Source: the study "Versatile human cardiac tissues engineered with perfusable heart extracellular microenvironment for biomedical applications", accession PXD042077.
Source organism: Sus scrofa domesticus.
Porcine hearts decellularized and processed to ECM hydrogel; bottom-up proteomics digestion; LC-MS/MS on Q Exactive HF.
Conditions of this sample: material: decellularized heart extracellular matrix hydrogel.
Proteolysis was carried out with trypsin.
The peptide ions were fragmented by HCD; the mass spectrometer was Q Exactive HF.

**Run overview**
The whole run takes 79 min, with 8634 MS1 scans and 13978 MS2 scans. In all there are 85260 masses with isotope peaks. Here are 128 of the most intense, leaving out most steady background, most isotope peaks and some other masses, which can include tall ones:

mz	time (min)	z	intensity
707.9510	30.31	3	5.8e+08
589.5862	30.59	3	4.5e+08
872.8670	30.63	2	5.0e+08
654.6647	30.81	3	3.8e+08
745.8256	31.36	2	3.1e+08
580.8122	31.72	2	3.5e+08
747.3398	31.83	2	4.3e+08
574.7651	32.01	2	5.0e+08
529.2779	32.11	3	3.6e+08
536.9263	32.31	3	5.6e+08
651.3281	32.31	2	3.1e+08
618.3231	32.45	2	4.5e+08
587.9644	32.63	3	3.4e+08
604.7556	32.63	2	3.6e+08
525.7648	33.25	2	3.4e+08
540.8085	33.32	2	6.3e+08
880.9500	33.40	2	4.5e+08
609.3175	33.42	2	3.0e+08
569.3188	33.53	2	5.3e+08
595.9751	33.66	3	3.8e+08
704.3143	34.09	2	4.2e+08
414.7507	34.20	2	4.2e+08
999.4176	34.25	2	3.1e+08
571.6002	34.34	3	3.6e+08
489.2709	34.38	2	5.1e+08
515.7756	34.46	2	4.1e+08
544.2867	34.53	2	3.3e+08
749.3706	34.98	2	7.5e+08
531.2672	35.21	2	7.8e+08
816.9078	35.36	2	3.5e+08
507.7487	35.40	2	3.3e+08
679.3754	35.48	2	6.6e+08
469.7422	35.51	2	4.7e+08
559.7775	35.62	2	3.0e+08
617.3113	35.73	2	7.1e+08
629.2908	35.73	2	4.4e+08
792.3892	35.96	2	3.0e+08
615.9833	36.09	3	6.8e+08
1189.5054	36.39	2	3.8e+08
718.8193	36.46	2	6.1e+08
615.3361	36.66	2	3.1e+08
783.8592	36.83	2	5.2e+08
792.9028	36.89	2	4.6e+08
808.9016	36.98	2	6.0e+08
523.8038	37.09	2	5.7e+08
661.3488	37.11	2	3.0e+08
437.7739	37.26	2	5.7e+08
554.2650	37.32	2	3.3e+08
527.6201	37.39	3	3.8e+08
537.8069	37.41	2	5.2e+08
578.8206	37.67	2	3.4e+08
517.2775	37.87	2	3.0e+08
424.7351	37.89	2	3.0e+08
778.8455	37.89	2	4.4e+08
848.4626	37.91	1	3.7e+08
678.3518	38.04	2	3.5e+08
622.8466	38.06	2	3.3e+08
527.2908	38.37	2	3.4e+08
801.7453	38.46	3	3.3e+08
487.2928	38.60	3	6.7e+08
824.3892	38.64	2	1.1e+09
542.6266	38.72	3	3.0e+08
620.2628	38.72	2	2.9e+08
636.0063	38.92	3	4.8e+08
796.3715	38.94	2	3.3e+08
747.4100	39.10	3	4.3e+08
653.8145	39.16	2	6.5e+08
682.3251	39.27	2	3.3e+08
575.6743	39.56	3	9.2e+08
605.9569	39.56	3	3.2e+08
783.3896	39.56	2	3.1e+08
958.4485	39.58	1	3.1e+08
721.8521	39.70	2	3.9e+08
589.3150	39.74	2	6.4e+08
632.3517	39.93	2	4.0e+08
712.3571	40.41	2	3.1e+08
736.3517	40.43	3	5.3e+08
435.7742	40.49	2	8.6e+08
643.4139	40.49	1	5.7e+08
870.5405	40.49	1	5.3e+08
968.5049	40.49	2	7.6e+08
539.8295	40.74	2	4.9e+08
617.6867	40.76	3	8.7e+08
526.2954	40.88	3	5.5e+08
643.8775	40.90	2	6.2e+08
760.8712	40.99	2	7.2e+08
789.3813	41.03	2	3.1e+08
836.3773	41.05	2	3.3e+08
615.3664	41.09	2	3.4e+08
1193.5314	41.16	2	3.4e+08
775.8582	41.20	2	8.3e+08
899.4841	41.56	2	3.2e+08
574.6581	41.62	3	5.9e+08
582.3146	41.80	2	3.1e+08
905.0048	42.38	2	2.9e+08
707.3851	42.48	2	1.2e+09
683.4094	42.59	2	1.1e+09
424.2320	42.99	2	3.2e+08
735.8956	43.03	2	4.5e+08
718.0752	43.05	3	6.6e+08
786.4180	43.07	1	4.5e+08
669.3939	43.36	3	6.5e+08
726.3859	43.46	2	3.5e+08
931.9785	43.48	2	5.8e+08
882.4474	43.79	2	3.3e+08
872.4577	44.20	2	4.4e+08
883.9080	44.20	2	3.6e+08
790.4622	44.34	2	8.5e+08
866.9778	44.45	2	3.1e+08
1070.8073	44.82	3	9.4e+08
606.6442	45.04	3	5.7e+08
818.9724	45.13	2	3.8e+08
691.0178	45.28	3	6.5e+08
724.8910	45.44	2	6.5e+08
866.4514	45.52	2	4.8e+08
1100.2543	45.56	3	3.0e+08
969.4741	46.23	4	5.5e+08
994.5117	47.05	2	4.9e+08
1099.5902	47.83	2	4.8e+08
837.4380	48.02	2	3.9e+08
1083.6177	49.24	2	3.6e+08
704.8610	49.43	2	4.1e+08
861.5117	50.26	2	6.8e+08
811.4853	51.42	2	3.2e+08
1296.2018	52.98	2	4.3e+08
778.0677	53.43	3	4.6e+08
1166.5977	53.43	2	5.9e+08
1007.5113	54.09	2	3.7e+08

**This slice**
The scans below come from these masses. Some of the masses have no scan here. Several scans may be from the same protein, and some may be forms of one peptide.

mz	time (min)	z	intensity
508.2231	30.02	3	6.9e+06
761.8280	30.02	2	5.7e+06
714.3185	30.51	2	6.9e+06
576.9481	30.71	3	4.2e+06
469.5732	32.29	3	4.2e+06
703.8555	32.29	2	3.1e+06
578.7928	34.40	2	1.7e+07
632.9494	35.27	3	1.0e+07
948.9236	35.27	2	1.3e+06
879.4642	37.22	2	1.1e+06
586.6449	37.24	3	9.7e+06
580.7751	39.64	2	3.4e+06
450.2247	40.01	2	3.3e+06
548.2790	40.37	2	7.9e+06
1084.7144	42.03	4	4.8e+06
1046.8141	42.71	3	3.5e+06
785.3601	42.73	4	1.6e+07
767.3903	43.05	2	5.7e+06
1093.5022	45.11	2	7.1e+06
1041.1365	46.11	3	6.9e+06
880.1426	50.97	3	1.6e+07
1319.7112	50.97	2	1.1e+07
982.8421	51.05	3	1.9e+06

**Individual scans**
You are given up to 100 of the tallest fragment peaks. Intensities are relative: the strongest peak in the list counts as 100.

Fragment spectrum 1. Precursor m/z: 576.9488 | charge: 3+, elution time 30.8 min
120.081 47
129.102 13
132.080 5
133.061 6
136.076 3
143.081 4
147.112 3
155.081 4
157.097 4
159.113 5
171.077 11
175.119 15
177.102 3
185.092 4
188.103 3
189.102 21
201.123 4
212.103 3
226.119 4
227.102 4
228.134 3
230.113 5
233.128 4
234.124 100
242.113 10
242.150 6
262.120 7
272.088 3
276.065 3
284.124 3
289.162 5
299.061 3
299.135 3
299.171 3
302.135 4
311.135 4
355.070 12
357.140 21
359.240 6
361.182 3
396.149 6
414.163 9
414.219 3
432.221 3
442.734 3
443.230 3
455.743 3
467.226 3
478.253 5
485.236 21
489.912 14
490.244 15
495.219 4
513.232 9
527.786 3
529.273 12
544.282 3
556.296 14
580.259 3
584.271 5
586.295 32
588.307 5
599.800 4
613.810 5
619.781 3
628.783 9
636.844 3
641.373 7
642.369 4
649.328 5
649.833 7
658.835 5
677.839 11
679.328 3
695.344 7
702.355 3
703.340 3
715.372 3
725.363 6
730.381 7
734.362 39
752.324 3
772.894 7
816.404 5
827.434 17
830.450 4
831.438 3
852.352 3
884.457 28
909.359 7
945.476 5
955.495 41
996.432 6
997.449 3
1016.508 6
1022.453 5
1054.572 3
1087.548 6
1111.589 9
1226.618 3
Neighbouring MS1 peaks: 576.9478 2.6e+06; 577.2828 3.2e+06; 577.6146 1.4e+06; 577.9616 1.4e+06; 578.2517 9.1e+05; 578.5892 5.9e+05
Fragment matches: nothing assigned
Likeliest peptide: none found

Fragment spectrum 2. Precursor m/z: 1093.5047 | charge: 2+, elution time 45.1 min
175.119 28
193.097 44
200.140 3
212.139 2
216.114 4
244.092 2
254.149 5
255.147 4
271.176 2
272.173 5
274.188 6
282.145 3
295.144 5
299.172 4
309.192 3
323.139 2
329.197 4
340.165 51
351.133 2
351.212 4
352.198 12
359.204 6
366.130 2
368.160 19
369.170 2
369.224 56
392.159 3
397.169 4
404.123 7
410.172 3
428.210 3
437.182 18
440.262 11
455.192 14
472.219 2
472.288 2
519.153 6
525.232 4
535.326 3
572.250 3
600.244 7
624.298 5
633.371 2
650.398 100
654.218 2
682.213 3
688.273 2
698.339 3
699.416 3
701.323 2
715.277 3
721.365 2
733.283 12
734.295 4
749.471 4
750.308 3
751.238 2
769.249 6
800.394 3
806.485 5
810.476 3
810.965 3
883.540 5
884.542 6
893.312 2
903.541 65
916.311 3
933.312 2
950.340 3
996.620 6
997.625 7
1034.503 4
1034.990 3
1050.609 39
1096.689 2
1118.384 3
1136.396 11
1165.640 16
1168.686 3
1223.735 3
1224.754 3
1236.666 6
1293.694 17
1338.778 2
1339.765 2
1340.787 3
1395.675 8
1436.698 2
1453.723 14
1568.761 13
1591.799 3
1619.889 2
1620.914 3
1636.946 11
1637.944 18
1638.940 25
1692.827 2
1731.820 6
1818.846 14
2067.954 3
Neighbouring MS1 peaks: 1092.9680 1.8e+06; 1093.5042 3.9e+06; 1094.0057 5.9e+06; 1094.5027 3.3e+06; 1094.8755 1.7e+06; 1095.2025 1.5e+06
Fragment matches:
- y1 +R, 175.119
- y2 +P, 272.173
- y3 +P, 369.224
- y4 +A, 440.262
- y6 +PL, 650.398
- y7 +V, 749.471
- y8 +G, 806.485
- y9 +P, 903.541
- y10 +F, 1050.609
- y11 +D, 1165.640
- y12 +A, 1236.666
- y13 +G, 1293.694
- y14 +C[Carbamidomethyl], 1453.723
- y15 +D, 1568.761
- y16 +Y, 1731.820
- y17 +S, 1818.846
- b2 +[Carbamidomethyl]-YF, 368.160
- b3 +S, 455.192
- b5 +YD, 733.283
- b6 +C[Carbamidomethyl], 893.312
- b7 +G, 950.340
- b9 +AD, 1136.396
- y2-NH3, 255.147
- y3-H2O, 351.212
- y3-NH3, 352.198
- y6-NH3, 633.371
- y14-NH3, 1436.698
- b3-H2O, 437.182
- b4-H2O, 600.244
- b5-H2O, 715.277
- b9-H2O, 1118.384
- a1, 193.097
- a2, 340.165
- internal-GAD, 244.092
- internal-PGV, 254.149
- internal-SYD, 366.130
- internal-DC[Carbamidomethyl]GA, 404.123
- internal-PGVPLA, 535.326
Likeliest peptide: [Carbamidomethyl]-YFSYDC[Carbamidomethyl]GADFPGVPLAPPR (confidence 0.65)
Protein: Laminin subunit beta 2 (A0A8D1VWC1), if the peptide is right

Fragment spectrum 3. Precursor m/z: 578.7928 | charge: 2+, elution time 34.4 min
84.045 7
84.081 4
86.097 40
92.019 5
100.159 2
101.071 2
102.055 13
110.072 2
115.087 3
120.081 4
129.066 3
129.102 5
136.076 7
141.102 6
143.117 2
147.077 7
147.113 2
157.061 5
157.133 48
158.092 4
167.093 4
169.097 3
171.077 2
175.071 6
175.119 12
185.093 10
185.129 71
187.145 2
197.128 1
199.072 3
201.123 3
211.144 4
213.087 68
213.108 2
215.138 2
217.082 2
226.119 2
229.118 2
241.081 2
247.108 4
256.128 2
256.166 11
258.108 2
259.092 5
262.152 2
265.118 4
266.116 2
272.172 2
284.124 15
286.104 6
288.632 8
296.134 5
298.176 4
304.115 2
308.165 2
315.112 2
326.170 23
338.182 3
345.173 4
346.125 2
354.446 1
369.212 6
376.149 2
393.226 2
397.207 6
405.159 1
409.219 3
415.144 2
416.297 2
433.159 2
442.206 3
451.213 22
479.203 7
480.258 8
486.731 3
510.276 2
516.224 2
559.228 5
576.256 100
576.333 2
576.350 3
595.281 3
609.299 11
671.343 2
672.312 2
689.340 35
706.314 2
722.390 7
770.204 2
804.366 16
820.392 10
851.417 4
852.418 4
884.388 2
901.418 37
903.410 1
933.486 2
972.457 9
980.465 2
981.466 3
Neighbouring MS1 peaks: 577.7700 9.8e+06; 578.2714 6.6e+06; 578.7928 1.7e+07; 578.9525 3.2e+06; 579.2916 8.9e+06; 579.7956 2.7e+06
Fragment matches:
- y1 +R, 175.119
- y2 +S, 262.152
- y4 +GC[Carbamidomethyl], 479.203
- y5 +P, 576.256
- y5(2+), 288.632
- y6 +L, 689.340
- y6(2+), 345.173
- y7 +D, 804.366
- y8 +P, 901.418
- y8(2+), 451.213
- y9 +A, 972.457
- y9(2+), 486.731
- b2 +AL, 185.129
- b3 +A, 256.166
- y1-NH3, 158.092
- y3-NH3, 405.159
- y5-NH3, 559.228
- y6-NH3, 672.312
- y8-NH3, 884.388
- y8-H2O(2+), 442.206
- a2, 157.133
- internal-AP-CO, 141.102
- internal-AP, 169.097
- internal-PD-CO, 185.093
- internal-DL-CO, 201.123
- internal-LP, 211.144
- internal-PD, 213.087
- internal-DL, 229.118
- internal-APD, 284.124
- internal-PGC[Carbamidomethyl], 315.112
- internal-PDL, 326.170
- internal-LAPD, 397.207
- imm. L/I, 86.097
Likeliest peptide: ALAPDLPGC[Carbamidomethyl]SR (confidence 0.99)
Protein: Laminin subunit beta 2 (A0A8D1VWC1)

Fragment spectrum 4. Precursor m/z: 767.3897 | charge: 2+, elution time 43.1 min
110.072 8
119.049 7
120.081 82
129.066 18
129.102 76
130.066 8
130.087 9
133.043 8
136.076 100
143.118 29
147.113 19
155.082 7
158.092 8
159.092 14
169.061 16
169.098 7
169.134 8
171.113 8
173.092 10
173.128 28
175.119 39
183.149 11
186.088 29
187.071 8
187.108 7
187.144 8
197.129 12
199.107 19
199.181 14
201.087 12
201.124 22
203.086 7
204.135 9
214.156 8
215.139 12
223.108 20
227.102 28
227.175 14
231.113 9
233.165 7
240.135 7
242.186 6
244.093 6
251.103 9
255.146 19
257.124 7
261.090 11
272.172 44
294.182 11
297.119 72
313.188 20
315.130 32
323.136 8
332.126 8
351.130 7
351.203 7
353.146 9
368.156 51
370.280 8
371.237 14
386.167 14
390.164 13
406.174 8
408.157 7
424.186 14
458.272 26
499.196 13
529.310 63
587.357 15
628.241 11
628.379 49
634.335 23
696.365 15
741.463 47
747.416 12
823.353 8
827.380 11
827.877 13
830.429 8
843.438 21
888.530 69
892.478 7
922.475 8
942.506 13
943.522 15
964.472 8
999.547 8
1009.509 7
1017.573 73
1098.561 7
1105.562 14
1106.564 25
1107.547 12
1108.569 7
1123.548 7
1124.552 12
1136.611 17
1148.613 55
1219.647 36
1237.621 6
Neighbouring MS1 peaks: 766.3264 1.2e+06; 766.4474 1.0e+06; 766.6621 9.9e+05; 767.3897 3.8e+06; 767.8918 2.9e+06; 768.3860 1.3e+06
Fragment matches:
- y1 +R, 175.119
- y2 +P, 272.172
- y3 +V, 371.237
- y4 +S, 458.272
- y5 +A, 529.310
- y6 +V, 628.379
- y7 +L, 741.463
- y8 +F, 888.530
- y9 +E, 1017.573
- y10 +M, 1148.613
- y11 +A, 1219.647
- b2 +EG, 187.071
- b3 +Q, 315.130
- b4 +A, 386.167
- y1-NH3, 158.092
- y2-NH3, 255.146
- b2-H2O, 169.061
- b3-H2O, 297.119
- b4-H2O, 368.156
- b5-H2O, 499.196
- b6-H2O, 628.241
- internal-VA-CO, 143.118
- internal-SV-H2O, 169.098
- internal-VP-CO, 169.134
- internal-VA, 171.113
- internal-GQ, 186.088
- internal-SV, 187.108
- internal-VP, 197.129
- internal-AM, 203.086
- internal-GQA, 257.124
- internal-ME, 261.090
- internal-AME, 332.126
- internal-MEF, 408.157
- imm. F, 120.081
Likeliest peptide: EGQAMEFLVASVPR (confidence 0.99)
Protein: Laminin subunit beta 2 (A0A8D1VWC1)

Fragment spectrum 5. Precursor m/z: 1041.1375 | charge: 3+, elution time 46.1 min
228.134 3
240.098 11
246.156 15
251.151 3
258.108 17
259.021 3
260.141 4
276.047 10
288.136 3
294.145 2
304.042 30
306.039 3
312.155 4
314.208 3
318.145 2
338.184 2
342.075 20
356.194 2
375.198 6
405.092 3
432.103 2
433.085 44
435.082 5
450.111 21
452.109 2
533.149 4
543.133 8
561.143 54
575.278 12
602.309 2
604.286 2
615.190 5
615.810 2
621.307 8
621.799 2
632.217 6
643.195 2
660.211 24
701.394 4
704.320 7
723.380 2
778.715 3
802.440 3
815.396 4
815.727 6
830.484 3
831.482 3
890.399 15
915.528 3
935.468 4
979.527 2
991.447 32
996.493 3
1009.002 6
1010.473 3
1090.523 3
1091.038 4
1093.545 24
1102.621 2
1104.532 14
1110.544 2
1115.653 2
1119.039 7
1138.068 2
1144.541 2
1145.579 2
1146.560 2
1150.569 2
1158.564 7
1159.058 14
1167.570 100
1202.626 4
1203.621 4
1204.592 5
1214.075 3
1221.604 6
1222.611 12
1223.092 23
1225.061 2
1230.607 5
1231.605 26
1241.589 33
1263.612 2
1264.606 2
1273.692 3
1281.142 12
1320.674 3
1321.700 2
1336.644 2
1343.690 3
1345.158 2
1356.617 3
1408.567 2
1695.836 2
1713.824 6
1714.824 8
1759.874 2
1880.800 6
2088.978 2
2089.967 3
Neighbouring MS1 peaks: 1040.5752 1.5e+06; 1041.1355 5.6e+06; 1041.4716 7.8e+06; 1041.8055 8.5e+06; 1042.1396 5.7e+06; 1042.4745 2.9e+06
Fragment matches:
- y2 +AR, 246.156
- y3 +E, 375.198
- y5 +AE, 575.278
- y6 +E, 704.320
- y7 +W, 890.399
- y8 +T, 991.447
- y9 +L, 1104.532
- y10 +H, 1241.589
- y11 +D, 1356.617
- y14 +PFL, 1713.824
- y15(2+) +R, 935.468
- y16(2+) +F, 1009.002
- y17(2+) +Y, 1090.523
- y18(2+) +G, 1119.039
- y19(2+) +P, 1167.570
- y20(2+) +Q, 1231.605
- y21(2+) +V, 1281.142
- y22(2+) +Q, 1345.158
- b2 +C[Pyro-carbamidomethyl]C[Carbamidomethyl], 304.042
- b3 +E, 433.085
- b4 +Q, 561.143
- b5 +V, 660.211
- b11, 1408.567
- b15, 1880.800
- y19-H2O(2+), 1158.564
- y19-NH3(2+), 1159.058
- y20-NH3(2+), 1223.092
- y22-NH3(2+), 1336.644
- b4-H2O, 543.133
- a2, 276.047
- a3, 405.092
- a4, 533.149
- a5, 632.217
- internal-QV, 228.134
- internal-EQ-H2O, 240.098
- internal-HL, 251.151
- internal-EQ, 258.108
- internal-TW-CO, 260.141
- internal-TW, 288.136
- internal-PGY, 318.145
- internal-QVQ, 356.194
- internal-PFLDHL, 723.380
- y14+i, 1714.824
Likeliest peptide: C[Pyro-carbamidomethyl]C[Carbamidomethyl]EQVQPGYFRPFLDHLTWEAEEAR (confidence 0.90)
Protein: a variant or close relative of Laminin subunit beta 2 (A0A8D1VWC1)

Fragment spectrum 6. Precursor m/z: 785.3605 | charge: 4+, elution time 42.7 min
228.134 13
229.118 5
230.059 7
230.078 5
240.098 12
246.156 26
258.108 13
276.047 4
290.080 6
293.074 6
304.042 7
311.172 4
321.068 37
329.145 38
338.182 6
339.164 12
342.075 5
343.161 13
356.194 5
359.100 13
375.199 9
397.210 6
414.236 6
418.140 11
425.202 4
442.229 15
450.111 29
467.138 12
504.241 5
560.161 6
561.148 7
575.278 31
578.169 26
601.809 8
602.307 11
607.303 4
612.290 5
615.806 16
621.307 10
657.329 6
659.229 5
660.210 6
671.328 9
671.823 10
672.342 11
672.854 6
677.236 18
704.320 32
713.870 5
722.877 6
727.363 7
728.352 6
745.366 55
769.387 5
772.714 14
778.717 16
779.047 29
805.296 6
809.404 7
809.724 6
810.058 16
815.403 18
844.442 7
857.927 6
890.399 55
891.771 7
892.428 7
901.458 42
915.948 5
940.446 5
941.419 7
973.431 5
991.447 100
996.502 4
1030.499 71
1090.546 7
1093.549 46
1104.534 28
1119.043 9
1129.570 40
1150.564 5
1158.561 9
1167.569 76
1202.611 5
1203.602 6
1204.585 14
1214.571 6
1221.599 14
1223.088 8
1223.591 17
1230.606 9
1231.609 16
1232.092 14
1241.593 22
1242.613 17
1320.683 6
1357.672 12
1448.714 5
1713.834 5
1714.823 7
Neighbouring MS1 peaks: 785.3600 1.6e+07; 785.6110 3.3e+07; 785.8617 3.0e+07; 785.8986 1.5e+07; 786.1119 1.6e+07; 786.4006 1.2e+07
Relative to scan 5, this peptide measures about 17.02 Da heavier. The peaks in common include scan 5's y7, y8, y9, y10, y14, y18(2+), y19(2+) and y20(2+). Shifted by that mass: that scan's b2 to 321.068, b3 to 450.111, b4 to 578.169, b5 to 677.236.
Fragment matches:
- y2 +AR, 246.156
- y3 +E, 375.199
- y4 +E, 504.241
- y5 +A, 575.278
- y6 +E, 704.320
- y7 +W, 890.399
- y8 +T, 991.447
- y9 +L, 1104.534
- y10 +H, 1241.593
- y14, 1713.834
- y17(3+) +YFR, 727.363
- y18(2+) +G, 1119.043
- y19(2+) +P, 1167.569
- y19(3+), 778.717
- y20(2+) +Q, 1231.609
- b2 +C[Carbamidomethyl]C[Carbamidomethyl], 321.068
- b3 +E, 450.111
- b4 +Q, 578.169
- b5 +V, 677.236
- b6 +Q, 805.296
- y8-H2O, 973.431
- y10-H2O, 1223.591
- y10-H2O(2+), 612.290
- y19-H2O(2+), 1158.561
- y20-NH3(2+), 1223.088
- b4-H2O, 560.161
- b4-NH3, 561.148
- b5-H2O, 659.229
- b5-NH3, 660.210
- a2, 293.074
- internal-QV, 228.134
- internal-LD, 229.118
- internal-EQ-H2O, 240.098
- internal-EQ, 258.108
- internal-C[Carbamidomethyl]E, 290.080
- internal-QVQ, 356.194
- internal-C[Carbamidomethyl]EQ, 418.140
- y19(3+)+i, 779.047
- y14+i, 1714.823
Likeliest peptide: C[Carbamidomethyl]C[Carbamidomethyl]EQVQPGYFRPFLDHLTWEAEEAR (confidence 0.99)
Protein: a variant or close relative of Laminin subunit beta 2 (A0A8D1VWC1)

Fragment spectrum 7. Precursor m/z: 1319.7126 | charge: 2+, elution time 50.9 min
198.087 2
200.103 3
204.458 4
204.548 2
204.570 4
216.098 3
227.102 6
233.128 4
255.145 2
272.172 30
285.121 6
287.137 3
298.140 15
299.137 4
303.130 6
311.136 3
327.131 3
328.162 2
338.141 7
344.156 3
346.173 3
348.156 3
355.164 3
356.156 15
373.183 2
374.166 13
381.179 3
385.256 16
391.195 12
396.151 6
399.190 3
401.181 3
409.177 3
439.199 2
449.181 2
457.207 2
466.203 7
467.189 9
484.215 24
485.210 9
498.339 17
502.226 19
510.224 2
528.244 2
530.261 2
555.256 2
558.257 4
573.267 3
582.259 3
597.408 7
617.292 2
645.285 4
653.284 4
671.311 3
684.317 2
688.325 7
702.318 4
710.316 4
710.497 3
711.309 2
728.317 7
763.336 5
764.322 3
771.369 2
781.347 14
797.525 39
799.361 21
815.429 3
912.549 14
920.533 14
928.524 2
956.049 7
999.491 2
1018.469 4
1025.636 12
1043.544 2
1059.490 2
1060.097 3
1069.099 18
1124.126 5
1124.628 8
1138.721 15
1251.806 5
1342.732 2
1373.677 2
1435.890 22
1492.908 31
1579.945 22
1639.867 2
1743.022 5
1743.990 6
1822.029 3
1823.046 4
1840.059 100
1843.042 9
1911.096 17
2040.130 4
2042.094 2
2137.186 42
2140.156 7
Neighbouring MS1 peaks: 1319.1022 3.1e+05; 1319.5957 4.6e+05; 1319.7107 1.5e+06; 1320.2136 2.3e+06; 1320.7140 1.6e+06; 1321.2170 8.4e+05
Fragment matches:
- y2 +PR, 272.172
- y3 +L, 385.256
- y4 +L, 498.339
- y5 +V, 597.408
- y6 +L, 710.497
- y7 +S, 797.525
- y8 +D, 912.549
- y9 +I, 1025.636
- y10 +L, 1138.721
- y11 +L, 1251.806
- y13 +PS, 1435.890
- y14 +G, 1492.908
- y15 +S, 1579.945
- y17 +PY, 1840.059
- y17(2+), 920.533
- y18 +A, 1911.096
- y18(2+), 956.049
- y19 +E, 2040.130
- y20 +P, 2137.186
- y20(2+), 1069.099
- b3 +TGG, 216.098
- b4 +S, 303.130
- b5 +A, 374.166
- b6 +Q, 502.226
- b8 +PE, 728.317
- b9 +A, 799.361
- y2-NH3, 255.145
- y17-NH3, 1823.046
- y20-H2O(2+), 1060.097
- y21-H2O(2+), 1124.126
- b3-H2O, 198.087
- b4-H2O, 285.121
- b5-H2O, 356.156
- b6-H2O, 484.215
- b8-H2O, 710.316
- b9-H2O, 781.347
- a5, 346.173
- a9, 771.369
- internal-AQ, 200.103
- internal-PE, 227.102
- internal-SAQ, 287.137
- internal-PEA, 298.140
- internal-GSAQ, 344.156
- internal-PYS, 348.156
- internal-QPE, 355.164
- internal-PEAPY, 558.257
- internal-PEAPYS, 645.285
- y21-H2O(2+)+i, 1124.628
Likeliest peptide: TGGSAQPEAPYSGPSLLIDSLVLLPR (confidence 0.99)
Protein: Laminin subunit beta 2 (A0A8D1VWC1)

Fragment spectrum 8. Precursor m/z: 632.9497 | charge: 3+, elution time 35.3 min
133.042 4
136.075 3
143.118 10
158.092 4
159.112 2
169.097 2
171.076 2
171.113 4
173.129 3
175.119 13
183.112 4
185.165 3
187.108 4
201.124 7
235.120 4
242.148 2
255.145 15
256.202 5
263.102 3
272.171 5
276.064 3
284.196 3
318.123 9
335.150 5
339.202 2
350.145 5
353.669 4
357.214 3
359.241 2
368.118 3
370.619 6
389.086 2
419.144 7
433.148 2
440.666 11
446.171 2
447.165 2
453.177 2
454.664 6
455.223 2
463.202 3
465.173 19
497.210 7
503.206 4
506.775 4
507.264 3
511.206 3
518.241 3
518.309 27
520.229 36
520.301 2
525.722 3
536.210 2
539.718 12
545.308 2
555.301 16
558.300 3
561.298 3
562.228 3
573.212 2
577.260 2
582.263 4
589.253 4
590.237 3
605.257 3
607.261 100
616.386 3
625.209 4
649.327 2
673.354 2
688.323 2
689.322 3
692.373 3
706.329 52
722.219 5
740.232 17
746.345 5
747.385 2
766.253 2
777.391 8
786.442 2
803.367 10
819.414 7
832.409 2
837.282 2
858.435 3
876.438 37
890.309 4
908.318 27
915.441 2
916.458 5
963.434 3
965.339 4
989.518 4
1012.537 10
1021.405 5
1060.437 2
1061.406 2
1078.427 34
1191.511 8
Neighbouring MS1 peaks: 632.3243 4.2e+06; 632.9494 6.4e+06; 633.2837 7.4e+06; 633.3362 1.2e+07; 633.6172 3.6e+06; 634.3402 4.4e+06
Fragment matches:
- y1 +R, 175.119
- y2 +C[Carbamidomethyl], 335.150
- y4 +GQ, 520.229
- y5 +S, 607.261
- y6 +V, 706.329
- y6(2+), 353.669
- y7 +L, 819.414
- y8 +G, 876.438
- y9 +L, 989.518
- b2 +C[Carbamidomethyl]D, 276.064
- b5 +PHD, 625.209
- b6 +D, 740.232
- b6(2+), 370.619
- b7 +P, 837.282
- b7(2+), 419.144
- b8 +A, 908.318
- b8(2+), 454.664
- b9 +L, 1021.405
- b9(2+), 511.206
- b10 +G, 1078.427
- b10(2+), 539.718
- b11 +L, 1191.511
- y1-NH3, 158.092
- y2-NH3, 318.123
- y4-NH3, 503.206
- y5-H2O, 589.253
- y5-NH3, 590.237
- y6-H2O, 688.323
- b6-H2O, 722.219
- b8-H2O, 890.309
- a1, 133.042
- internal-LG-CO, 143.118
- internal-VS-CO, 159.112
- internal-PA, 169.097
- internal-LG, 171.113
- internal-VS, 187.108
- internal-PH, 235.120
- internal-ALG, 242.148
- internal-LGL, 284.196
- internal-PALG, 339.202
- internal-DPH, 350.145
- internal-GLVS, 357.214
- internal-HDD, 368.118
- internal-SGQC[Carbamidomethyl], 433.148
- internal-DPHD, 465.173
- internal-PHDDP, 562.228
Likeliest peptide: C[Carbamidomethyl]DPHDDPALGLVSGQC[Carbamidomethyl]R (confidence 0.99)
Protein: Laminin subunit beta 2 (A0A8D1VWC1)

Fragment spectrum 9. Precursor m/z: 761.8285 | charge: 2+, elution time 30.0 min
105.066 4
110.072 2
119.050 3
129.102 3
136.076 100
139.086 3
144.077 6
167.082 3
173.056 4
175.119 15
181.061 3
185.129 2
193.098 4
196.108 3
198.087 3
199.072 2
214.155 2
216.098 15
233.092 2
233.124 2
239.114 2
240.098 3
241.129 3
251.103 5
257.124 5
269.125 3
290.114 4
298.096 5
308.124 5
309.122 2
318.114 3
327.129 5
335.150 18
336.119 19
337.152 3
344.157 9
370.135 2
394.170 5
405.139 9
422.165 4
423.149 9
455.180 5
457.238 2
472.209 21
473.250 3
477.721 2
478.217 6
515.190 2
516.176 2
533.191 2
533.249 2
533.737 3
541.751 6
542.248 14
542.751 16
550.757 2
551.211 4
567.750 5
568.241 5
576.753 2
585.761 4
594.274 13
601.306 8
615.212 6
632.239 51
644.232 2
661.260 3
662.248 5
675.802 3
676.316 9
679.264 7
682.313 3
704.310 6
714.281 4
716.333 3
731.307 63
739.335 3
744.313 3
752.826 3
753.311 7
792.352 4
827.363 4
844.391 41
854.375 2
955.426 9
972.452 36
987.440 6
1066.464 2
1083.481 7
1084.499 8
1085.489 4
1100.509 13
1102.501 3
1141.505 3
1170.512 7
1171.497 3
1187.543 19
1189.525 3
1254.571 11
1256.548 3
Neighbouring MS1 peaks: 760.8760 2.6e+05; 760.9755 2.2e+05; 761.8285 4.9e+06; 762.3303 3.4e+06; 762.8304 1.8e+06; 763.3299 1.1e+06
Fragment matches:
- y1 +R, 175.119
- y2 +C[Carbamidomethyl], 335.150
- y3 +H, 472.209
- y4 +C[Carbamidomethyl], 632.239
- y5 +V, 731.307
- y6 +I, 844.391
- y7 +Q, 972.452
- y8 +Q, 1100.509
- y8(2+), 550.757
- y9 +S, 1187.543
- y9(2+), 594.274
- y10(2+) +Y, 675.802
- y11(2+) +G, 704.310
- b2 +DG, 173.056
- b3 +Y, 336.119
- b4 +S, 423.149
- b5 +Q, 551.211
- b6 +Q, 679.264
- b7 +I, 792.352
- y3-NH3, 455.180
- y4-NH3, 615.212
- y5-NH3, 714.281
- y6-NH3, 827.363
- y7-NH3, 955.426
- y7-NH3(2+), 478.217
- y8-NH3, 1083.481
- y8-NH3(2+), 542.248
- b4-H2O, 405.139
- b6-H2O, 661.260
- b6-NH3, 662.248
- a3, 308.124
- p-H2O(2+), 752.826
- p-NH3(2+), 753.311
- internal-SQ-H2O, 198.087
- internal-SQ, 216.098
- internal-YS-H2O, 233.092
- internal-YS, 251.103
- internal-QQ, 257.124
- internal-C[Carbamidomethyl]H, 298.096
- internal-SQQ, 344.157
- internal-SQQI, 457.238
- imm. H, 110.072
- imm. Y, 136.076
- y8-NH3(2+)+i, 542.751
Likeliest peptide: DGYSQQIVC[Carbamidomethyl]HC[Carbamidomethyl]R (confidence 0.99)
Protein: Laminin subunit beta 2 (A0A8D1VWC1)

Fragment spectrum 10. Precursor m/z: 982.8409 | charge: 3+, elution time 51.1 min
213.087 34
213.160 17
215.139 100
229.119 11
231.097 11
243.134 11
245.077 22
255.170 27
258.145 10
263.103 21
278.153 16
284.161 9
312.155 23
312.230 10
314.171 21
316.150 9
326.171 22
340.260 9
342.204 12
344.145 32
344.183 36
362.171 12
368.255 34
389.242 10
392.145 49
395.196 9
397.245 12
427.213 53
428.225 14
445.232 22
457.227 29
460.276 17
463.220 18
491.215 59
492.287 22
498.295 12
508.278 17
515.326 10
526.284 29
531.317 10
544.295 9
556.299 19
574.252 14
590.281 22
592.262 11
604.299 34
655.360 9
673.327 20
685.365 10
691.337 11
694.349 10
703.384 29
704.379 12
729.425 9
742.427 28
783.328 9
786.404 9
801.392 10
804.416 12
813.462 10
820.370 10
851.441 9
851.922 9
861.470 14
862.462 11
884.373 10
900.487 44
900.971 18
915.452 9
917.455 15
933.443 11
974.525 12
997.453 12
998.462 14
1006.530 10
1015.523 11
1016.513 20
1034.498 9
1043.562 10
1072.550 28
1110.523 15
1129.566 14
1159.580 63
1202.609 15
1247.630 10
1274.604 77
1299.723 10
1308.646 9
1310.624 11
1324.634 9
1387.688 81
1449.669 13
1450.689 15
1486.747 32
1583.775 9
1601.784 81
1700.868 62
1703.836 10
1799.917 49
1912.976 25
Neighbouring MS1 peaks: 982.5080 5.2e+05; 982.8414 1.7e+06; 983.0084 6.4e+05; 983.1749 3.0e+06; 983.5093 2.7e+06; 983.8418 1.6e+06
Fragment matches:
- y2 +MK, 278.153
- y4 +TL, 492.287
- y6 +HL, 742.427
- y7 +A, 813.462
- y8 +S, 900.487
- y9 +D, 1015.523
- y10 +G, 1072.550
- y11 +S, 1159.580
- y12 +D, 1274.604
- y13 +L, 1387.688
- y13(2+), 694.349
- y14 +V, 1486.747
- y15 +D, 1601.784
- y15(2+), 801.392
- y16 +V, 1700.868
- y17 +V, 1799.917
- y18 +I, 1912.976
- y19(2+) +V, 1006.530
- b2 +TL, 215.139
- b3 +E, 344.183
- b4 +T, 445.232
- b5 +V, 544.295
- b9, 1034.498
- y15-H2O, 1583.775
- b3-H2O, 326.171
- b4-H2O, 427.213
- b5-H2O, 526.284
- b9-H2O, 1016.513
- b10-H2O, 1129.566
- internal-ET-H2O, 213.087
- internal-VI, 213.160
- internal-EV, 229.119
- internal-ET, 231.097
- internal-LE, 243.134
- internal-DE, 245.077
- internal-FD, 263.103
- internal-VIV, 312.230
- internal-VVD, 314.171
- internal-LDS, 316.150
- internal-EVI, 342.204
- internal-DEV, 344.145
- internal-VFD, 362.171
- internal-FDE, 392.145
- internal-DEVI, 457.227
- internal-TVFD, 463.220
- internal-VFDE, 491.215
Likeliest peptide: TLETVFDEVIVVDVLDSGDSAHLTLMK (confidence 0.99)
Protein: glycogenin glucosyltransferase (A0A480PWJ1)

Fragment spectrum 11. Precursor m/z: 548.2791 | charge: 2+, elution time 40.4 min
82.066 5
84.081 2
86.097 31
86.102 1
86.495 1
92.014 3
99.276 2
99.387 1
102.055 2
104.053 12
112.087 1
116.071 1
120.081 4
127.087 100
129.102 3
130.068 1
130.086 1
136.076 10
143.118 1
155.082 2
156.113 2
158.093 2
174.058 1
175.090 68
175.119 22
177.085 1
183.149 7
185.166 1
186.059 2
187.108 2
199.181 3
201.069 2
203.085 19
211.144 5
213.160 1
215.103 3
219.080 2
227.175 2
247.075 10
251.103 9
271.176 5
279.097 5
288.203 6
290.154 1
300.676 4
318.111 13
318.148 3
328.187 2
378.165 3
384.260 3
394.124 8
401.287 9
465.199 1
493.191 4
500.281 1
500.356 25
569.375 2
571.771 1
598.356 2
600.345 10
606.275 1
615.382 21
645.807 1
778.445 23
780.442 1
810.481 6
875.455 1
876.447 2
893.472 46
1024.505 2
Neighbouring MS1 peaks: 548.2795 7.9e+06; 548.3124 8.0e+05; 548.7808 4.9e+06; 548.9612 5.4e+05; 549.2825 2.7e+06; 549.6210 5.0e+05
Fragment matches:
- y1 +R, 175.119
- y2 +L, 288.203
- y3 +L, 401.287
- y4 +V, 500.356
- y5 +D, 615.382
- y6 +Y, 778.445
- y7 +D, 893.472
- y8 +M, 1024.505
- b2 +AM, 203.085
- b3 +D, 318.111
- y1-NH3, 158.093
- y2-NH3, 271.176
- y3-NH3, 384.260
- y5-NH3, 598.356
- y7-H2O, 875.455
- y7-NH3, 876.447
- a2, 175.090
- internal-VL-CO, 185.166
- internal-DV-CO, 187.108
- internal-LL-CO, 199.181
- internal-VL, 213.160
- internal-DV, 215.103
- internal-MD-CO, 219.080
- internal-LL, 227.175
- internal-MD, 247.075
- internal-DY-CO, 251.103
- internal-DY, 279.097
- internal-DVL, 328.187
- internal-YDV, 378.165
- internal-DYD, 394.124
- internal-DYDV, 493.191
- imm. L/I, 86.097
- imm. M, 104.053
- imm. R-NH3, 112.087
- imm. Y, 136.076
Likeliest peptide: AMDYDVLLR (confidence 0.99)
Protein: Laminin subunit beta 2 (A0A8D1VWC1)

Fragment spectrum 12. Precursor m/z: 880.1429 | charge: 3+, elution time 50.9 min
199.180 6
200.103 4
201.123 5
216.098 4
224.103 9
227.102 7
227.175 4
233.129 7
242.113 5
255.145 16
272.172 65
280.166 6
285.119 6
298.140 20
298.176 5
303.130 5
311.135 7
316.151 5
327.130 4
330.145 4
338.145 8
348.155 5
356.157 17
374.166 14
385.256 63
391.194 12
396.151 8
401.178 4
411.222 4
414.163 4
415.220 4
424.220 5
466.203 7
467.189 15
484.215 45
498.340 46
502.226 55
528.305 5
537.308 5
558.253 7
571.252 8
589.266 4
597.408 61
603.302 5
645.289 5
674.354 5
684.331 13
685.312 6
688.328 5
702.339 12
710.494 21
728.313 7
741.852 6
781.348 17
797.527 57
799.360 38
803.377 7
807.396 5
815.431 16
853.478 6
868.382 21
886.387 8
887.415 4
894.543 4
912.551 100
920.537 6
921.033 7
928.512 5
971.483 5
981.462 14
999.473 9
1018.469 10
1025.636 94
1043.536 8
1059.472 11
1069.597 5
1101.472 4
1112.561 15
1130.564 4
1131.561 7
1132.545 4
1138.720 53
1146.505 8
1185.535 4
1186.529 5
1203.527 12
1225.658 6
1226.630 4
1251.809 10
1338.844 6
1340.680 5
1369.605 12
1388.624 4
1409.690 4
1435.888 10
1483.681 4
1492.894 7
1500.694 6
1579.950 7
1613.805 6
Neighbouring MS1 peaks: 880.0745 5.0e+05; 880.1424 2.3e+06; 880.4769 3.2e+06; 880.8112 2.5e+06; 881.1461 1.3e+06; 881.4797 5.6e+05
The same neutral mass as scan 7, in a different charge state and at about the same time. Recurring here: that scan's y7, y8, y9, y10, y11, y13, y15 and y17(2+).
Fragment matches:
- y2 +PR, 272.172
- y3 +L, 385.256
- y4 +L, 498.340
- y5 +V, 597.408
- y6 +L, 710.494
- y7 +S, 797.527
- y8 +D, 912.551
- y9 +I, 1025.636
- y10 +L, 1138.720
- y11 +L, 1251.809
- y12 +S, 1338.844
- y13 +P, 1435.888
- y15 +SG, 1579.950
- y17(2+) +PY, 920.537
- b3 +TGG, 216.098
- b4 +S, 303.130
- b5 +A, 374.166
- b6 +Q, 502.226
- b8 +PE, 728.313
- b9 +A, 799.360
- b11 +PY, 1059.472
- b12 +S, 1146.505
- b13 +G, 1203.527
- b16 +PSL, 1500.694
- y2-NH3, 255.145
- y8-H2O, 894.543
- b4-H2O, 285.119
- b5-H2O, 356.157
- b6-H2O, 484.215
- b9-H2O, 781.348
- b15-H2O, 1369.605
- b16-NH3, 1483.681
- internal-LL-CO, 199.180
- internal-AQ, 200.103
- internal-SL, 201.123
- internal-SGP-H2O, 224.103
- internal-PE, 227.102
- internal-LL, 227.175
- internal-SGP, 242.113
- internal-PSL-H2O, 280.166
- internal-PEA, 298.140
- internal-PSL, 298.176
- internal-IDS, 316.151
- internal-PYS-H2O, 330.145
- internal-PYS, 348.155
- internal-DSLV, 415.220
- internal-PEAPY, 558.253
- internal-PYSGPS, 589.266
- internal-PEAPYS, 645.289
- y17(2+)+i, 921.033
Likeliest peptide: TGGSAQPEAPYSGPSLLIDSLVLLPR (confidence 0.99)
Protein: Laminin subunit beta 2 (A0A8D1VWC1)
Likely also present: ELVDEEADEAYELLSQAENWQR [z=3] - y4 603.302, y6 803.377, y8 1018.469, y9 1131.561

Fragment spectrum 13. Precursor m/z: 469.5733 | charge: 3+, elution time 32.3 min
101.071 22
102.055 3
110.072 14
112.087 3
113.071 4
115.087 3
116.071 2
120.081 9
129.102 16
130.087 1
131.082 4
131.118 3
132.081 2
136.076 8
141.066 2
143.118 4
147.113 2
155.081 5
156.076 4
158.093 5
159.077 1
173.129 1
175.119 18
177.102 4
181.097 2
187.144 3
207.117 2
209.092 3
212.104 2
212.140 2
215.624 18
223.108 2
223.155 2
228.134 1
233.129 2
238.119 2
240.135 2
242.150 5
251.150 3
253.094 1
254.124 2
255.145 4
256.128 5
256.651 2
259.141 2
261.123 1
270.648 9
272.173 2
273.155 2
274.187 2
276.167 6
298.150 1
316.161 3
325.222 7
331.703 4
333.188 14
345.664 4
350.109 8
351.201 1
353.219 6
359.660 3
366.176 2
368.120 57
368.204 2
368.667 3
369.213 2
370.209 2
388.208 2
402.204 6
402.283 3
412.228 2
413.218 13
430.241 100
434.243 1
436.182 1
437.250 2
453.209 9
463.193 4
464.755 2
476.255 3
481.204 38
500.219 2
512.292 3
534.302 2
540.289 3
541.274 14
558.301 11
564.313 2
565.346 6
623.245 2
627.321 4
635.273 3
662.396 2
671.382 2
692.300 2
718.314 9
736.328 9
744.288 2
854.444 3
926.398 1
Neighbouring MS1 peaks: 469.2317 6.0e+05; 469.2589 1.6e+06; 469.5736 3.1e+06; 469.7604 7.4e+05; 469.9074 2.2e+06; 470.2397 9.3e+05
Fragment matches:
- y1 +R, 175.119
- y2 +T, 276.167
- y3 +G, 333.188
- y4 +P, 430.241
- y4(2+), 215.624
- y5 +Q, 558.301
- y6 +L, 671.382
- b3 +DDH, 368.120
- b4 +I, 481.204
- b6 +PG, 635.273
- b7 +T, 736.328
- b7(2+), 368.667
- y1-NH3, 158.093
- y2-NH3, 259.141
- y3-NH3, 316.161
- y4-H2O, 412.228
- y4-NH3, 413.218
- y5-H2O, 540.289
- y5-NH3, 541.274
- y5-H2O(2+), 270.648
- b3-H2O, 350.109
- b4-H2O, 463.193
- b7-H2O, 718.314
- b7-H2O(2+), 359.660
- a4, 453.209
- internal-GT-CO, 131.082
- internal-GT-H2O, 141.066
- internal-PG, 155.081
- internal-GT, 159.077
- internal-HI-CO, 223.155
- internal-PGT-H2O, 238.119
- internal-LQ, 242.150
- internal-HI, 251.150
- internal-DH, 253.094
- internal-PGT, 256.128
- internal-DHI, 366.176
- internal-IPGT, 369.213
- imm. Q, 101.071
- imm. H, 110.072
- imm. R-NH3, 112.087
Likeliest peptide: DDHIPGTLQPGTR (confidence 0.99)
Protein: Laminin subunit beta 2 (A0A8D1VWC1)

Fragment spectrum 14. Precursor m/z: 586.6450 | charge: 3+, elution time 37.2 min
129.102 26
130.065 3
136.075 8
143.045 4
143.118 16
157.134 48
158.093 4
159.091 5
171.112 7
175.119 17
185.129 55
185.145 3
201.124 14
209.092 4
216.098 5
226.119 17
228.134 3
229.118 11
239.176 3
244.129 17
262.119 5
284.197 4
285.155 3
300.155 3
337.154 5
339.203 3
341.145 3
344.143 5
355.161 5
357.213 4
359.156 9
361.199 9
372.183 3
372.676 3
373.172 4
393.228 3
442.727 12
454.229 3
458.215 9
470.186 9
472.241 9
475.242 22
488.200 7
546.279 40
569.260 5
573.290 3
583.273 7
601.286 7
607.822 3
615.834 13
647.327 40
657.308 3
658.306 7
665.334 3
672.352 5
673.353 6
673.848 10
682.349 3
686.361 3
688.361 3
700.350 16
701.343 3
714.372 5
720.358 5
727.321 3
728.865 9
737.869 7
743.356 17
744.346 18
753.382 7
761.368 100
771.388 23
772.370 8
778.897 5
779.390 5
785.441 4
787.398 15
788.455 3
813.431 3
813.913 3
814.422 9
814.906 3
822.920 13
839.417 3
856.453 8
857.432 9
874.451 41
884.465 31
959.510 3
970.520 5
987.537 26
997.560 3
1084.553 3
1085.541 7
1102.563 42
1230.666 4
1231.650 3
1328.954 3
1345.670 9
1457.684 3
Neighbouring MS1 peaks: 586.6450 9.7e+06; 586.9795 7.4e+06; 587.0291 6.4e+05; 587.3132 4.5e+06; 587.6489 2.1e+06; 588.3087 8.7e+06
Fragment matches:
- y1 +R, 175.119
- y2 +W, 361.199
- y3 +N, 475.242
- y4 +A, 546.279
- y5 +T, 647.327
- y6 +N, 761.368
- y7 +I, 874.451
- y8 +L, 987.537
- y9 +D, 1102.563
- y10 +K, 1230.666
- y10(2+), 615.834
- y11(2+) +D, 673.353
- y12(2+) +E, 737.869
- y13(2+) +V, 787.398
- y14(2+) +A, 822.920
- b2 +IA, 185.129
- b3 +V, 284.197
- b7, 771.388
- b8 +L, 884.465
- b9 +I, 997.560
- y1-NH3, 158.093
- y3-NH3, 458.215
- y6-H2O, 743.356
- y6-NH3, 744.346
- y6-H2O(2+), 372.183
- y6-NH3(2+), 372.676
- y7-NH3, 857.432
- y8-NH3, 970.520
- y9-H2O, 1084.553
- y9-NH3, 1085.541
- y12-H2O(2+), 728.865
- y14-H2O(2+), 813.913
- b7-H2O, 753.382
- a2, 157.134
- internal-AV-CO, 143.118
- internal-AV, 171.112
- internal-VE-CO, 201.124
- internal-NT, 216.098
- internal-IN, 228.134
- internal-VE, 229.118
- internal-DK, 244.129
- internal-AVE, 300.155
- internal-VED, 344.143
- internal-EDK-H2O, 355.161
- internal-KDL, 357.213
- internal-DKD, 359.156
- internal-EDK, 373.172
- internal-VEDK, 472.241
- internal-EDKD, 488.200
- imm. W, 159.091
Likeliest peptide: IAVEDKDLINTANWR (confidence 0.99)
Protein: Desmocollin 2 (DSC2, A0A8D1HXR8)

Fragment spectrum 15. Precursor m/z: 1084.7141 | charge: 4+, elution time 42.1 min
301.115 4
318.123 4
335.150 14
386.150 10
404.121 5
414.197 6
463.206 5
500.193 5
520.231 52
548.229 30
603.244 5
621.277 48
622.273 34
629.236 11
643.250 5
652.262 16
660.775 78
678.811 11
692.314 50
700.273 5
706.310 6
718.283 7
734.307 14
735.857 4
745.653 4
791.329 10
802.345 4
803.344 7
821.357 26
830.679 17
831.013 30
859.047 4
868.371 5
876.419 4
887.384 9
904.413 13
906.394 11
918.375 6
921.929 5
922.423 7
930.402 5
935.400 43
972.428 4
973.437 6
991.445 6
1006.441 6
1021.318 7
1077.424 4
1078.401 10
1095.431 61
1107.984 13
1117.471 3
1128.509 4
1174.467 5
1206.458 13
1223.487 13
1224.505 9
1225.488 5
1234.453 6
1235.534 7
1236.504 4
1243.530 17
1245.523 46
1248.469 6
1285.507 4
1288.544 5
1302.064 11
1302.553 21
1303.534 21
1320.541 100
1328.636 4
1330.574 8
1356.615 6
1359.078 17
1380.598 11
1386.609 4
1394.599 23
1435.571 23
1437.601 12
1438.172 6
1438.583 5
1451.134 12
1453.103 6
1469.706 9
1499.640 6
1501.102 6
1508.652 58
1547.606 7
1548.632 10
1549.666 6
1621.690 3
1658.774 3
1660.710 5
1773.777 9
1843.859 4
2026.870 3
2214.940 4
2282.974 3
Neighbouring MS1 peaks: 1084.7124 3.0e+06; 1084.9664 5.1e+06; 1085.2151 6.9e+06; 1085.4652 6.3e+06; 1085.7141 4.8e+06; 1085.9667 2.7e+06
Fragment matches:
- y2 +C[Carbamidomethyl]R, 335.150
- y3 +Q, 463.206
- y4 +G, 520.231
- y5 +T, 621.277
- y6 +A, 692.314
- y7 +E, 821.357
- y8 +N, 935.400
- y9 +C[Carbamidomethyl], 1095.431
- y10 +Q, 1223.487
- y11 +P, 1320.541
- y11(2+), 660.775
- y12 +D, 1435.571
- y12(2+), 718.283
- b5, 548.229
- b6 +W, 734.307
- b7 +G, 791.329
- b8 +L, 904.413
- b9 +S, 991.445
- b10 +H, 1128.509
- b11 +D, 1243.530
- b11(2+), 622.273
- b12 +L, 1356.615
- b12(2+), 678.811
- b13 +L, 1469.706
- b16(2+) +GC[Carbamidomethyl]R, 921.929
- b19(2+) +PC[Carbamidomethyl]D, 1107.984
- b21(2+) +C[Carbamidomethyl]D, 1245.523
- b21(3+), 830.679
- b22(2+) +I, 1302.064
- b22(3+), 868.371
- b23(2+) +G, 1330.574
- b23(3+), 887.384
- b24(2+) +G, 1359.078
- b24(3+), 906.394
- b25(2+) +A, 1394.599
- b26(2+) +L, 1451.134
- b27(2+) +D, 1508.652
- y2-NH3, 318.123
- y7-H2O, 803.344
- y8-NH3, 918.375
- y9-H2O, 1077.424
- y9-NH3, 1078.401
- y10-NH3, 1206.458
- y10-H2O(2+), 603.244
- y11-NH3(2+), 652.262
- y18-H2O(2+), 972.428
- b9-H2O, 973.437
- b21-H2O(2+), 1236.504
- b27-H2O(2+), 1499.640
- a6, 706.310
- a8, 876.419
- internal-PQC[Carbamidomethyl], 386.150
- internal-C[Carbamidomethyl]NE, 404.121
- internal-PQC[Carbamidomethyl]N, 500.193
- internal-PQC[Carbamidomethyl]NE, 629.236
- internal-PQC[Carbamidomethyl]NEA, 700.273
- b21(3+)+i, 831.013
- b16(2+)+i, 922.423
Likeliest peptide: C[Pyro-carbamidomethyl]LPGHWGLSHDLLGC[Carbamidomethyl]RPC[Carbamidomethyl]DC[Carbamidomethyl]DIGGALDPQC[Carbamidomethyl]NEATGQC[Carbamidomethyl]R (confidence 0.70)
Protein: Laminin subunit beta 2 (A0A8D1VWC1), if the peptide is right

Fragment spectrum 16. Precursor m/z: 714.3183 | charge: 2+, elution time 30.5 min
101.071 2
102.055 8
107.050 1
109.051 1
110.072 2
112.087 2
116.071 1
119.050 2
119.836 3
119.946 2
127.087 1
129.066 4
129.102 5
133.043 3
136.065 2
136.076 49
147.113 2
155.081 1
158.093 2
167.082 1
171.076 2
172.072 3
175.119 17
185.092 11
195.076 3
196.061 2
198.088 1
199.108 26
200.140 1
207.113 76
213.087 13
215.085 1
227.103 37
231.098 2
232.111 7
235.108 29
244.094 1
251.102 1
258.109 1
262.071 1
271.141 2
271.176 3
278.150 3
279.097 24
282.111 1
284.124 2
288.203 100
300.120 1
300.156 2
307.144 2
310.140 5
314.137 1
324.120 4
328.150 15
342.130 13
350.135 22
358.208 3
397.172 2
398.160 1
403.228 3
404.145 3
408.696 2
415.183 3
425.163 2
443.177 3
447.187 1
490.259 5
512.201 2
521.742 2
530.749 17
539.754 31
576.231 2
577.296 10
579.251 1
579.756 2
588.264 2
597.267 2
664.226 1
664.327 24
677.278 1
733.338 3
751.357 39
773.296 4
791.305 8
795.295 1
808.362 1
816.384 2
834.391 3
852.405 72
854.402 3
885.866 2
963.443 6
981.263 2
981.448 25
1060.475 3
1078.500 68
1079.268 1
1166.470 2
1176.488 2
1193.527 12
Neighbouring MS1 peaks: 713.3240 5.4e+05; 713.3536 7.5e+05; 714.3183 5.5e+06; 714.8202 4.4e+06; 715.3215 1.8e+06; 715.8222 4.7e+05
Fragment matches:
- y1 +R, 175.119
- y2 +I, 288.203
- y3 +D, 403.228
- y4 +S, 490.259
- y5 +S, 577.296
- y6 +S, 664.327
- y7 +S, 751.357
- y8 +T, 852.405
- y9 +E, 981.448
- y10 +P, 1078.500
- y10(2+), 539.754
- y11 +D, 1193.527
- y11(2+), 597.267
- b2 +AY, 235.108
- b3 +D, 350.135
- b4 +P, 447.187
- b5 +E, 576.231
- b6 +T, 677.278
- y1-NH3, 158.093
- y2-NH3, 271.176
- y8-H2O, 834.391
- y9-H2O, 963.443
- y10-H2O(2+), 530.749
- y11-H2O(2+), 588.264
- a2, 207.113
- internal-DP-CO, 185.092
- internal-PE-CO, 199.108
- internal-DP, 213.087
- internal-PE, 227.103
- internal-ET, 231.098
- internal-YD-CO, 251.102
- internal-YD, 279.097
- internal-PET-H2O, 310.140
- internal-DPE-H2O, 324.120
- internal-PET, 328.150
- internal-DPE, 342.130
- internal-PETS, 415.183
- internal-DPET, 443.177
- imm. E, 102.055
- imm. R-NH3, 112.087
- imm. Y, 136.076
Likeliest peptide: AYDPETSSSSDIR (confidence 0.99)
Protein: Desmocollin 2 (DSC2, A0A8D1HXR8)

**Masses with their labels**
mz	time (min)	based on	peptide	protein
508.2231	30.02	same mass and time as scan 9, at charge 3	DGYSQQIVC[Carbamidomethyl]HC[Carbamidomethyl]R	Laminin subunit beta 2 (A0A8D1VWC1)
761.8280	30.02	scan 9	DGYSQQIVC[Carbamidomethyl]HC[Carbamidomethyl]R	Laminin subunit beta 2 (A0A8D1VWC1)
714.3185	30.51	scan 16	AYDPETSSSSDIR	DSC2
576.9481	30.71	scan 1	no label	-
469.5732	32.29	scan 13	DDHIPGTLQPGTR	Laminin subunit beta 2 (A0A8D1VWC1)
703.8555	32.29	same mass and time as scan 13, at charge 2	DDHIPGTLQPGTR	Laminin subunit beta 2 (A0A8D1VWC1)
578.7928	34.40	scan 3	ALAPDLPGC[Carbamidomethyl]SR	Laminin subunit beta 2 (A0A8D1VWC1)
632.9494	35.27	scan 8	C[Carbamidomethyl]DPHDDPALGLVSGQC[Carbamidomethyl]R	Laminin subunit beta 2 (A0A8D1VWC1)
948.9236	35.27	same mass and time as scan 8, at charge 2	C[Carbamidomethyl]DPHDDPALGLVSGQC[Carbamidomethyl]R	Laminin subunit beta 2 (A0A8D1VWC1)
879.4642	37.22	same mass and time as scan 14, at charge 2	IAVEDKDLINTANWR	DSC2
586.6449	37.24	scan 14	IAVEDKDLINTANWR	DSC2
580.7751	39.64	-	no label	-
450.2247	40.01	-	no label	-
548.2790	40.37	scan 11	AMDYDVLLR	Laminin subunit beta 2 (A0A8D1VWC1)
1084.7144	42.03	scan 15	C[Pyro-carbamidomethyl]LPGHWGLSHDLLGC[Carbamidomethyl]RPC[Carbamidomethyl]DC[Carbamidomethyl]DIGGALDPQC[Carbamidomethyl]NEATGQC[Carbamidomethyl]R (uncertain)	Laminin subunit beta 2 (A0A8D1VWC1), if the peptide is right
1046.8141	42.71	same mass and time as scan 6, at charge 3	C[Carbamidomethyl]C[Carbamidomethyl]EQVQPGYFRPFLDHLTWEAEEAR	a variant or close relative of Laminin subunit beta 2 (A0A8D1VWC1)
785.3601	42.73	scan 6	C[Carbamidomethyl]C[Carbamidomethyl]EQVQPGYFRPFLDHLTWEAEEAR	a variant or close relative of Laminin subunit beta 2 (A0A8D1VWC1)
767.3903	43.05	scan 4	EGQAMEFLVASVPR	Laminin subunit beta 2 (A0A8D1VWC1)
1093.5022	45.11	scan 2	[Carbamidomethyl]-YFSYDC[Carbamidomethyl]GADFPGVPLAPPR (uncertain)	Laminin subunit beta 2 (A0A8D1VWC1), if the peptide is right
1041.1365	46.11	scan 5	C[Pyro-carbamidomethyl]C[Carbamidomethyl]EQVQPGYFRPFLDHLTWEAEEAR	a variant or close relative of Laminin subunit beta 2 (A0A8D1VWC1)
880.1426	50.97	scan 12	TGGSAQPEAPYSGPSLLIDSLVLLPR	Laminin subunit beta 2 (A0A8D1VWC1)
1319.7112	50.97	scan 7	TGGSAQPEAPYSGPSLLIDSLVLLPR	Laminin subunit beta 2 (A0A8D1VWC1)
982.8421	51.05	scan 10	TLETVFDEVIVVDVLDSGDSAHLTLMK	glycogenin glucosyltransferase (A0A480PWJ1)

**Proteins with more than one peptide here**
- Scans 3, 4, 5, 6, 7, 8, 9, 11, 12 and 13: 8 peptides of Laminin subunit beta 2 (A0A8D1VWC1) or of its close relatives. Scans 2 and 15 may belong here too.
- Scans 14 and 16: 2 peptides of Desmocollin 2 (DSC2, A0A8D1HXR8). These scans cover residues 376-390 and 493-505 of its 911 residues.